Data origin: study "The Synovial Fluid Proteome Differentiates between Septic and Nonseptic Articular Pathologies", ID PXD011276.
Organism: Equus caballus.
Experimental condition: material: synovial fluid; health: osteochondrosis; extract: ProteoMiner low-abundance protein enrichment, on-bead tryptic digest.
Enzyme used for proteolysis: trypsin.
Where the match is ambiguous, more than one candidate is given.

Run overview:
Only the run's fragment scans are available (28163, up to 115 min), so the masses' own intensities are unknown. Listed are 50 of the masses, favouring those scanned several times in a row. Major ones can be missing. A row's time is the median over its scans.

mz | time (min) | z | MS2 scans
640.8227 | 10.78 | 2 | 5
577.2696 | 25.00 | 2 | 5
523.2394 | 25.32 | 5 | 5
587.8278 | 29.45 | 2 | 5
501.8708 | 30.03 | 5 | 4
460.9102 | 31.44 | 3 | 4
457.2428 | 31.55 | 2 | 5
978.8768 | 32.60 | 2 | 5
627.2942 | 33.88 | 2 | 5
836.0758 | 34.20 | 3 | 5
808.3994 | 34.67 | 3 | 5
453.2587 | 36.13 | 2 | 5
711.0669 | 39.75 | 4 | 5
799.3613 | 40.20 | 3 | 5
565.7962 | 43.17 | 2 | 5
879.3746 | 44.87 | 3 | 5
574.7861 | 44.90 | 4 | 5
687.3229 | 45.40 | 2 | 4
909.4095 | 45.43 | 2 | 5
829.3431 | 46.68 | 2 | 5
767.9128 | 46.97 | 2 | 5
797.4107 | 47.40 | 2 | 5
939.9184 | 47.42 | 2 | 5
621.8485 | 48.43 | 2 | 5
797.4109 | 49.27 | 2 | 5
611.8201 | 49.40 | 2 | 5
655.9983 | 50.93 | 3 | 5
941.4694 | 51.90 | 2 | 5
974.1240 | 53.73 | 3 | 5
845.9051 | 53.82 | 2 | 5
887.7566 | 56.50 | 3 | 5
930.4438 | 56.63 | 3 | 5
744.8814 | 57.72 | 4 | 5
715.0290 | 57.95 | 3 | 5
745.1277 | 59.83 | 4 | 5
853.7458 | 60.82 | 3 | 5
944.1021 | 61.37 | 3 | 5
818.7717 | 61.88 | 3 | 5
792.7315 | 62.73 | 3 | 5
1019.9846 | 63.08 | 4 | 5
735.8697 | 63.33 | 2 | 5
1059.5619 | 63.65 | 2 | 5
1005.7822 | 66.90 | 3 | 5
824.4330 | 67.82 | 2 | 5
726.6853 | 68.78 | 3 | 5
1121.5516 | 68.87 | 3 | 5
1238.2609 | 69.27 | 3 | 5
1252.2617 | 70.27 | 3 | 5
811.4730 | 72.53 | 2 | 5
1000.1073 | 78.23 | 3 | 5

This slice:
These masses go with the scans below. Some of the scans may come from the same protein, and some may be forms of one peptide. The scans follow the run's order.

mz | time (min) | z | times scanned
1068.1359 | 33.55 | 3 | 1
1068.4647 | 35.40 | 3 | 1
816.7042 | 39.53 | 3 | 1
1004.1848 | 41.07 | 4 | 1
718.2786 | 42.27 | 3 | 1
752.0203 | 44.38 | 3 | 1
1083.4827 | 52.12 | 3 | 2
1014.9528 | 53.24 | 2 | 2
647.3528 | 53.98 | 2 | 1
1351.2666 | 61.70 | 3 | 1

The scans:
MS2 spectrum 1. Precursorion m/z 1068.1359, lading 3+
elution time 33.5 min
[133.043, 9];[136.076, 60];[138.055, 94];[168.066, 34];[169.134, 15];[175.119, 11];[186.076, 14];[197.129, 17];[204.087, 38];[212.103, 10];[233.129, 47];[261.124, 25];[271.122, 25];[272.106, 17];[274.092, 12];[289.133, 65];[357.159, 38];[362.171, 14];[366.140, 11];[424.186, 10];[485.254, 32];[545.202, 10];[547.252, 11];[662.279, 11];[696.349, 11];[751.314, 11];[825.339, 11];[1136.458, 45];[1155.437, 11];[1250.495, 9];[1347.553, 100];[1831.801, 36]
Annotation: 175.119: y1 +R | 751.314: y7 | 1136.458: y10 +PC[Carbamidomethyl]Q | 1250.495: y11 +N | 1347.553: y12 +P | 1831.801: y16 | 261.124: b2 +YP | 424.186: b3 +Y | 825.339: b7 | 1155.437: b10-H2O | 233.129: a2 | 169.134: int VP-CO | 197.129: int VP | 212.103: int PN | 289.133: int C[Carbamidomethyl]K | 357.159: int PVC[Carbamidomethyl] | 362.171: int PYT | 485.254: int PVC[Carbamidomethyl]K | 547.252: int PYTGQ | 662.279: int PYTGQD | 696.349: int PVC[Carbamidomethyl]KPN | 133.043: immonium C(cam) | 136.076: immonium Y
Call: YPYTGQDC[Carbamidomethyl]STVVPVC[Carbamidomethyl]KPNPC[Carbamidomethyl]QNGGTC[Carbamidomethyl]SR (confidence 90%)
Source protein: a variant or close relative of Factor VII-activating protease (HABP2, A0A5F5PJC3)

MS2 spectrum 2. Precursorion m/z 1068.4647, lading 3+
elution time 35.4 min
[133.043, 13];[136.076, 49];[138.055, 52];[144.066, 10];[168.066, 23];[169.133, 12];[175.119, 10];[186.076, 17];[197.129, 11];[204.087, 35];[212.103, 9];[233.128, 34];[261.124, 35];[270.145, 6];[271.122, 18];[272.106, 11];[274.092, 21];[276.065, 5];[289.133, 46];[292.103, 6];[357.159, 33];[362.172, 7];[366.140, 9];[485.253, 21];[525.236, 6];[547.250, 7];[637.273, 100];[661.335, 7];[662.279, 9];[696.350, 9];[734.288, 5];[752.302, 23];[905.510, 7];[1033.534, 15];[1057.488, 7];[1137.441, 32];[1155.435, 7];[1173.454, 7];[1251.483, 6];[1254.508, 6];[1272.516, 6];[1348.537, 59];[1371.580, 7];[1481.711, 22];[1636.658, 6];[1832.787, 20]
Compared with scan 1, this peptide measures about 0.99 Da heavier. Shared peaks include that scan's b2 and y1. Moved by the same mass: that scan's y7 to 752.302, y10 to 1137.441, y11 to 1251.483, y12 to 1348.537, y16 to 1832.787.
Annotation: 175.119: y1 +R | 637.273: y6 | 752.302: y7 +N[Deamidated] | 1137.441: y10 +PC[Carbamidomethyl]Q | 1251.483: y11 +N | 1348.537: y12 +P | 1636.658: y14 +C[Carbamidomethyl]K | 1832.787: y16 +PV | 261.124: b2 +YP | 525.236: b4 +YT | 1173.454: b10 | 1272.516: b11 +V | 1371.580: b12 +V | 734.288: y7-H2O | 1057.488: y19-H2O 2+ | 1155.435: b10-H2O | 1254.508: b11-H2O | 233.128: a2 | 169.133: int VP-CO | 197.129: int VP | 212.103: int PN | 276.065: int DC[Carbamidomethyl] | 289.133: int C[Carbamidomethyl]K | 357.159: int PVC[Carbamidomethyl] | 362.172: int PYT | 485.253: int PVC[Carbamidomethyl]K | 547.250: int PYTGQ | 662.279: int PYTGQD | 696.350: int PVC[Carbamidomethyl]KPN | 133.043: immonium C(cam) | 136.076: immonium Y
Call: YPYTGQDC[Carbamidomethyl]STVVPVC[Carbamidomethyl]KPNPC[Carbamidomethyl]QN[Deamidated]GGTC[Carbamidomethyl]SR (confidence 90%)
Source protein: a variant or close relative of Factor VII-activating protease (HABP2, A0A5F5PJC3)

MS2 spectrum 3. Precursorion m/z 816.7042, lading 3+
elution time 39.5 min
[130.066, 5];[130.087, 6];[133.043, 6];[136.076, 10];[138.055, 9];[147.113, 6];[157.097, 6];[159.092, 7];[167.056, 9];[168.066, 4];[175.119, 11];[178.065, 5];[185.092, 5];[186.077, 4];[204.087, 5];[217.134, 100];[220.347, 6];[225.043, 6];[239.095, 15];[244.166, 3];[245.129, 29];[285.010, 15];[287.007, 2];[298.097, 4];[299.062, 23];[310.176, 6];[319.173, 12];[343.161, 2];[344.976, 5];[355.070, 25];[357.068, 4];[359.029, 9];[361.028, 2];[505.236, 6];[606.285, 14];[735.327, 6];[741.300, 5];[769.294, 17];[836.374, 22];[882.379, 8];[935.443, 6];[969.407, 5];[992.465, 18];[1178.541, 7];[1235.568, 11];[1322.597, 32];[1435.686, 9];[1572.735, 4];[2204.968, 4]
Annotation: 175.119: y1 +R | 319.173: y3 +GS | 505.236: y5 +GE | 606.285: y6 +T | 735.327: y7 +E | 836.374: y8 +T | 935.443: y9 +V | 992.465: y10 +G | 1178.541: y11 +W | 1235.568: y12 +G | 1322.597: y13 +S | 1435.686: y14 +I | 1572.735: y15 +H | 245.129: b2 +PF | 217.134: a2 | 157.097: int GV | 185.092: int PS | 298.097: int C[Carbamidomethyl]H | 343.161: int PSGT | 133.043: immonium C(cam) | 159.092: immonium W
Call: PFPSGTEC[Carbamidomethyl]HISGWGVTETGEGSR (confidence 99%)
Source protein: Factor VII-activating protease (HABP2, A0A5F5PJC3)

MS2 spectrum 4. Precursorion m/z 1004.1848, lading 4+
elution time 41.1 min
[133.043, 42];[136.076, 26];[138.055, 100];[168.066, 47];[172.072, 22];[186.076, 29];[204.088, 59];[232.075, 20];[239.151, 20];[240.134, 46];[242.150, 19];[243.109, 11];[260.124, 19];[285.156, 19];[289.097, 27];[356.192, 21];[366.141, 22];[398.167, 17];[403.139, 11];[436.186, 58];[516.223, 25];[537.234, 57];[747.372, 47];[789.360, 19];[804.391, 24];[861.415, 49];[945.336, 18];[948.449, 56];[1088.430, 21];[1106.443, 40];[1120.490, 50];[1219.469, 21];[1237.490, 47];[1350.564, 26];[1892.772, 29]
Annotation: 436.186: y3 +C[Carbamidomethyl]EK | 537.234: y4 +T | 747.372: y6 +PL | 804.391: y7 +G | 861.415: y8 +G | 948.449: y9 +S | 1120.490: y11 +GD | 1892.772: y18 | 789.360: b6 | 1106.443: b9 +DDS | 1237.490: b10 +M | 1350.564: b11 +I | 1088.430: b9-H2O | 1219.469: b10-H2O | 172.072: int GN | 232.075: int C[Carbamidomethyl]A | 242.150: int LQ | 243.109: int AGN | 285.156: int GNL | 289.097: int C[Carbamidomethyl]Q | 356.192: int NLQ | 398.167: int PGQD | 403.139: int C[Carbamidomethyl]AGN | 133.043: immonium C(cam) | 136.076: immonium Y
Call: LYDHM[Oxidation]IDDSMIC[Carbamidomethyl]AGNLQKPGQDSC[Carbamidomethyl]QGDSGGPLTC[Carbamidomethyl]EK (confidence 90%)
Source protein: Factor VII-activating protease (HABP2, A0A5F5PJC3)

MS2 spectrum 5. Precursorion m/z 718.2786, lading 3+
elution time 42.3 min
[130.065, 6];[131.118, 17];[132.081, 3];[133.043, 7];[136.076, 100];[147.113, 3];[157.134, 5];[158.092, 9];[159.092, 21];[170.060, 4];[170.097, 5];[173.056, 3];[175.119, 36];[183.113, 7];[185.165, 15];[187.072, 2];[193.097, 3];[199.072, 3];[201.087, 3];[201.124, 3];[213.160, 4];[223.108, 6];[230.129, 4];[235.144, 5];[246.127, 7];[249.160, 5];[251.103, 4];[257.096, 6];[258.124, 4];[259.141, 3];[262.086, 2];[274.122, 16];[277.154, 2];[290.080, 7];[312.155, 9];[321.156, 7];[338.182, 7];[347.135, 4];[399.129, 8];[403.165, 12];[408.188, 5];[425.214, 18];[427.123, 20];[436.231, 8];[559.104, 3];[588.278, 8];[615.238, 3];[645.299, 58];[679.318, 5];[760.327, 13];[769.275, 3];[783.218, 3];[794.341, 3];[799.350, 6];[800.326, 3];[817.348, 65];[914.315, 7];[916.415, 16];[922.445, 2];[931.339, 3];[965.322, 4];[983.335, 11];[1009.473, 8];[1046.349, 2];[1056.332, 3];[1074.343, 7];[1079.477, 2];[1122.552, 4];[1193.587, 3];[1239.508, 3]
Annotation: 175.119: y1 +R | 338.182: y2 +Y | 425.214: y3 +S | 588.278: y4 +Y | 645.299: y5 +G | 760.327: y6 +D | 817.348: y7 +G | 916.415: y8 +V | 1079.477: y9 +Y | 1239.508: y10 +C[Carbamidomethyl] | 274.122: b2 +LC[Carbamidomethyl] | 427.123: b3 +E[Cation:Al] | 914.315: b8 | 1074.343: b9 +C[Carbamidomethyl] | 158.092: y1-NH3 | 321.156: y2-NH3 | 408.188: y3-NH3 | 800.326: y7-NH3 | 1056.332: b9-H2O | 246.127: a2 | 399.129: a3 | 1046.349: a9 | 173.056: int GD | 223.108: int YS-CO | 251.103: int YS | 133.043: immonium C(cam) | 136.076: immonium Y
Call: LC[Carbamidomethyl]EIGSDDC[Carbamidomethyl]YVGDGYSYR with an aluminium ion in place of three protons (+23.958 Da); the site is not settled (confidence 90%)
Source protein: Factor VII-activating protease (HABP2, A0A5F5PJC3)

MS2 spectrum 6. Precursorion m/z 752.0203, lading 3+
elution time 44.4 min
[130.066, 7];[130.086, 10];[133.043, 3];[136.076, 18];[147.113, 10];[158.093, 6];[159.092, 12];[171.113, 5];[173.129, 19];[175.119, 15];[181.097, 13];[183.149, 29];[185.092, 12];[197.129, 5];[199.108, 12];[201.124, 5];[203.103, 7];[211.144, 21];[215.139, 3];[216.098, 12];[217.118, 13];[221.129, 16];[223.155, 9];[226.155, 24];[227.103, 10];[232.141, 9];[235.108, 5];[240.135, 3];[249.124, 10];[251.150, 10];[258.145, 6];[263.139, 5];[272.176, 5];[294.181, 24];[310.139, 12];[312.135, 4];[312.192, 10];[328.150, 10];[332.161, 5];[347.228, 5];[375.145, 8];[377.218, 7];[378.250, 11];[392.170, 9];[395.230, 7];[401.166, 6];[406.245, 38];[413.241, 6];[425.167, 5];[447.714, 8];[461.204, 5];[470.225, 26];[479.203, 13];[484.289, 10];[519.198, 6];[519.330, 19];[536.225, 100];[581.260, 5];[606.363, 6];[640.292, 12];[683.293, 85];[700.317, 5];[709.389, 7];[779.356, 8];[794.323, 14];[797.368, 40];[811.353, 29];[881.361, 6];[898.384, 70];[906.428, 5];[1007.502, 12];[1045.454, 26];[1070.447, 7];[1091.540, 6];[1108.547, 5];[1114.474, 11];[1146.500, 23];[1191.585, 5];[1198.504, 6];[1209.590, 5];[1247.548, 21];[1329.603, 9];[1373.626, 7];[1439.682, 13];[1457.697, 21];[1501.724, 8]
Annotation: 175.119: y1 +R | 232.141: y2 +G | 392.170: y3 +C[Carbamidomethyl] | 479.203: y4 +S | 536.225: y5 +G | 683.293: y6 +F | 811.353: y7 +Q | 898.384: y8 +S | 1045.454: y9 +F | 1146.500: y10 +T | 1247.548: y11 +T | 1457.697: y13 +PL | 226.155: b2 +PK | 470.225: b4 +ED | 797.368: b7 +PTE | 447.714: b8 2+ +P | 1007.502: b9 +L | 1108.547: b10 +T | 1209.590: b11 +T | 158.093: y1-NH3 | 375.145: y3-NH3 | 519.198: y5-NH3 | 794.323: y7-NH3 | 881.361: y8-NH3 | 1439.682: y13-H2O | 227.103: b4-NH3 2+ | 779.356: b7-H2O | 1191.585: b11-H2O | 171.113: int PT-CO | 181.097: int PT-H2O | 183.149: int PL-CO | 185.092: int TT-H2O | 197.129: int LT-H2O | 199.108: int PT | 203.103: int TT | 211.144: int PL | 215.139: int LT | 216.098: int SQ | 221.129: int TF-CO | 235.108: int FS | 240.135: int KE-H2O | 249.124: int TF | 258.145: int KE | 294.181: int PLT-H2O | 310.139: int PTE-H2O | 312.192: int PLT | 328.150: int PTE | 413.241: int PLTT | 133.043: immonium C(cam)
Call: PKEDPTEPLTTFSQFGSC[Carbamidomethyl]GR (confidence 99%)
Source protein: Factor VII-activating protease (HABP2, A0A5F5PJC3)

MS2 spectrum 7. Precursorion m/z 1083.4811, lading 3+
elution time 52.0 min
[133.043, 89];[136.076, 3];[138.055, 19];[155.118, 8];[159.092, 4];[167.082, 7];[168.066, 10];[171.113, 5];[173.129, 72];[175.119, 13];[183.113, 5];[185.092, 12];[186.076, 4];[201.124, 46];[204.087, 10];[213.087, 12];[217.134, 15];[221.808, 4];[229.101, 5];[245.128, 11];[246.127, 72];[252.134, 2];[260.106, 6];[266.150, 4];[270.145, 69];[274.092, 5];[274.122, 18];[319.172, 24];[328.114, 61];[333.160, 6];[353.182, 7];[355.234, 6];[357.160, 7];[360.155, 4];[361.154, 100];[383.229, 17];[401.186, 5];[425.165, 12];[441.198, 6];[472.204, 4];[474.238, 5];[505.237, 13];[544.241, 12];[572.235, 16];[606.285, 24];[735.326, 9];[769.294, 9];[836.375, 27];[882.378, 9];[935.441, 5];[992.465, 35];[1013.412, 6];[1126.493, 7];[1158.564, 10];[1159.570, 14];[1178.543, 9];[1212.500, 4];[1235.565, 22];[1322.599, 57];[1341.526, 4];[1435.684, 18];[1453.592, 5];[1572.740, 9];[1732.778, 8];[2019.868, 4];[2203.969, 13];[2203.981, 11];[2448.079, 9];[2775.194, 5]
Against scan 3, this peptide measures about 800.33 Da heavier. Shared peaks include that scan's y8, y9, y10, y11, y12, y13, y14 and y15.
Annotation: 175.119: y1 +R | 319.172: y3 +GS | 505.237: y5 +GE | 606.285: y6 +T | 735.326: y7 +E | 836.375: y8 +T | 935.441: y9 +V | 992.465: y10 +G | 1178.543: y11 +W | 1235.565: y12 +G | 1322.599: y13 +S | 1435.684: y14 +I | 1572.740: y15 +H | 1732.778: y16 +C[Carbamidomethyl] | 2019.868: y19 +GTE | 2203.969: y21 +PS | 2448.079: y23 +PF | 2775.194: y26 +PDD | 201.124: b2 +TV | 361.154: b3 +C[Carbamidomethyl] | 474.238: b4 +L | 183.113: b2-H2O | 173.129: a2 | 333.160: a3 | 167.082: int PS-H2O | 185.092: int PS | 213.087: int PD | 217.134: int PF-CO | 245.128: int PF | 246.127: int C[Carbamidomethyl]L-CO | 260.106: int VC[Carbamidomethyl] | 274.122: int C[Carbamidomethyl]L | 328.114: int PDD | 360.155: int DPF | 425.165: int PDDP | 441.198: int LPDD | 472.204: int PSGTE | 572.235: int PDDPF | 133.043: immonium C(cam) | 159.092: immonium W
Call: TVC[Carbamidomethyl]LPDDPFPSGTEC[Carbamidomethyl]HISGWGVTETGEGSR (confidence 99%)
Source protein: Factor VII-activating protease (HABP2, A0A5F5PJC3)

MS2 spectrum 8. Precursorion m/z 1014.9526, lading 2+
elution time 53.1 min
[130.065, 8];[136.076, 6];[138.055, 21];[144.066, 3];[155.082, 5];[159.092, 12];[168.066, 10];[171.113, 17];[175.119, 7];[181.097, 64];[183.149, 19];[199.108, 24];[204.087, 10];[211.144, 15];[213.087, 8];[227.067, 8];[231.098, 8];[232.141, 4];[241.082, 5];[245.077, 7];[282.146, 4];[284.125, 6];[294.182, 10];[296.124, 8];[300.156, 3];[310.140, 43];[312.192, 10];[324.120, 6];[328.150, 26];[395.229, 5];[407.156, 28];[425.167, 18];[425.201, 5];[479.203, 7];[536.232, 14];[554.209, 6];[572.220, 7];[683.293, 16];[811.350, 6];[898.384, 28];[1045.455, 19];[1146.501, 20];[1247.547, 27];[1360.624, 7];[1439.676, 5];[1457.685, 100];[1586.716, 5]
Relative to scan 6, the neutral mass is about 225.15 Da lighter. The peaks in common include that scan's y4, y6, y7, y8, y9, y10, y11 and y13. Shifted by that mass: that scan's b4 to 245.077 (b2 here), b7 to 572.220 (b5 here).
Annotation: 175.119: y1 +R | 232.141: y2 +G | 479.203: y4 +SC[Carbamidomethyl] | 683.293: y6 +FG | 811.350: y7 +Q | 898.384: y8 +S | 1045.455: y9 +F | 1146.501: y10 +T | 1247.547: y11 +T | 1360.624: y12 +L | 1457.685: y13 +P | 1586.716: y14 +E | 245.077: b2 +ED | 572.220: b5 +PTE | 1439.676: y13-H2O | 227.067: b2-H2O | 324.120: b3-H2O | 425.167: b4-H2O | 554.209: b5-H2O | 171.113: int PT-CO | 181.097: int PT-H2O | 183.149: int PL-CO | 199.108: int PT | 211.144: int PL | 213.087: int DP | 231.098: int TE | 294.182: int PLT-H2O | 310.140: int PTE-H2O | 312.192: int PLT | 328.150: int PTE | 425.201: int PTEP
Call: EDPTEPLTTFSQFGSC[Carbamidomethyl]GR (confidence 99%)
Source protein: Factor VII-activating protease (HABP2, A0A5F5PJC3)

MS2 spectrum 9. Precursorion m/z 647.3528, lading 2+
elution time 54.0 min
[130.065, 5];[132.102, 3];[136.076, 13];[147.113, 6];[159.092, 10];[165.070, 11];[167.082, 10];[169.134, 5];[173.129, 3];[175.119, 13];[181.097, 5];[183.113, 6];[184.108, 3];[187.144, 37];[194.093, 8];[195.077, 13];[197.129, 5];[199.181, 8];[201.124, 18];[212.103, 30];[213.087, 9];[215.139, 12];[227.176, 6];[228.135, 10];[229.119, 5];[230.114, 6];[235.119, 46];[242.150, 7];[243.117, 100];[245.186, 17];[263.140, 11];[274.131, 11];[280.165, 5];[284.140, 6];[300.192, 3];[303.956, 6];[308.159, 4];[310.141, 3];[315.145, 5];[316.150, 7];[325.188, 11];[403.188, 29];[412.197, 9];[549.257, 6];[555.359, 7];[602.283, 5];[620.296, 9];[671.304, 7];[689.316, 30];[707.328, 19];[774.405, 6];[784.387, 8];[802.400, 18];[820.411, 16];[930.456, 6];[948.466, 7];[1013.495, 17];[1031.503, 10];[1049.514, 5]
Annotation: 132.102: y1 +L | 245.186: y2 +L | 235.119: b2 +HP | 549.257: b4 +WQ | 620.296: b5 +A | 707.328: b6 +S | 820.411: b7 +L | 948.466: b8 +Q | 1049.514: b9 +T | 227.176: y2-H2O | 403.188: b3-H2O | 602.283: b5-H2O | 689.316: b6-H2O | 802.400: b7-H2O | 930.456: b8-H2O | 1031.503: b9-H2O | 412.197: int PWQ | 159.092: immonium W
Call: HPWQASLQTLL (confidence 99%)
Source protein: Factor VII-activating protease (HABP2, A0A5F5PJC3)

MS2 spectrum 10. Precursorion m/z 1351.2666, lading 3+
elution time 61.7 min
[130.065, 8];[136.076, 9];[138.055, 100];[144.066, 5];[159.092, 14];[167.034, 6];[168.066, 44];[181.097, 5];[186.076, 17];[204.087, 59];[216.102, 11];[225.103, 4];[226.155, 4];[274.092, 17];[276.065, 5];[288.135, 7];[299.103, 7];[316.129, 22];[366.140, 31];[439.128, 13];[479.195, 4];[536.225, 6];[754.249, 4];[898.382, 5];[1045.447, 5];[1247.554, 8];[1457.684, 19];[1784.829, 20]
Relative to scan 6, this peptide measures about 1797.74 Da heavier. Shared peaks include scan 6's y5, y8, y9, y11 and y13.
Annotation: 536.225: y5 | 898.382: y8 +SQF | 1045.447: y9 +F | 1247.554: y11 +TT | 1457.684: y13 +PL | 1784.829: y16 +PTE | 316.129: b2 +WE | 479.195: b3 +Y | 754.249: b5 +C[Carbamidomethyl]D | 288.135: a2 | 439.128: int YC[Carbamidomethyl]D | 136.076: immonium Y | 159.092: immonium W
Call: WEYC[Carbamidomethyl]DISAC[Carbamidomethyl]SALDVAGPKEDPTEPLTTFSQFGSC[Carbamidomethyl]GR (confidence 90%)
Source protein: Factor VII-activating protease (HABP2, A0A5F5PJC3)

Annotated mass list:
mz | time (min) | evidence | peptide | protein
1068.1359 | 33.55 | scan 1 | YPYTGQDC[Carbamidomethyl]STVVPVC[Carbamidomethyl]KPNPC[Carbamidomethyl]QNGGTC[Carbamidomethyl]SR | a variant or close relative of HABP2
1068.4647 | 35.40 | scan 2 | YPYTGQDC[Carbamidomethyl]STVVPVC[Carbamidomethyl]KPNPC[Carbamidomethyl]QN[Deamidated]GGTC[Carbamidomethyl]SR | a variant or close relative of HABP2
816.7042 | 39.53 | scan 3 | PFPSGTEC[Carbamidomethyl]HISGWGVTETGEGSR | HABP2
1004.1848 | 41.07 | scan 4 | LYDHM[Oxidation]IDDSMIC[Carbamidomethyl]AGNLQKPGQDSC[Carbamidomethyl]QGDSGGPLTC[Carbamidomethyl]EK | HABP2
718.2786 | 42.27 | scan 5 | LC[Carbamidomethyl]EIGSDDC[Carbamidomethyl]YVGDGYSYR with an aluminium ion in place of three protons (+23.958 Da) (unlocalised) | HABP2
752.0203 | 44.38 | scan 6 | PKEDPTEPLTTFSQFGSC[Carbamidomethyl]GR | HABP2
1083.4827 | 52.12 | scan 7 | TVC[Carbamidomethyl]LPDDPFPSGTEC[Carbamidomethyl]HISGWGVTETGEGSR | HABP2
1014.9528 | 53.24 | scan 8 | EDPTEPLTTFSQFGSC[Carbamidomethyl]GR | HABP2
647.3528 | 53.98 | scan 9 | HPWQASLQTLL | HABP2
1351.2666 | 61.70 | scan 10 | WEYC[Carbamidomethyl]DISAC[Carbamidomethyl]SALDVAGPKEDPTEPLTTFSQFGSC[Carbamidomethyl]GR | HABP2

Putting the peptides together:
- Scans 1, 2, 3, 4, 5, 6, 7, 8, 9 and 10: 9 peptides of Factor VII-activating protease (HABP2, A0A5F5PJC3) or of its close relatives.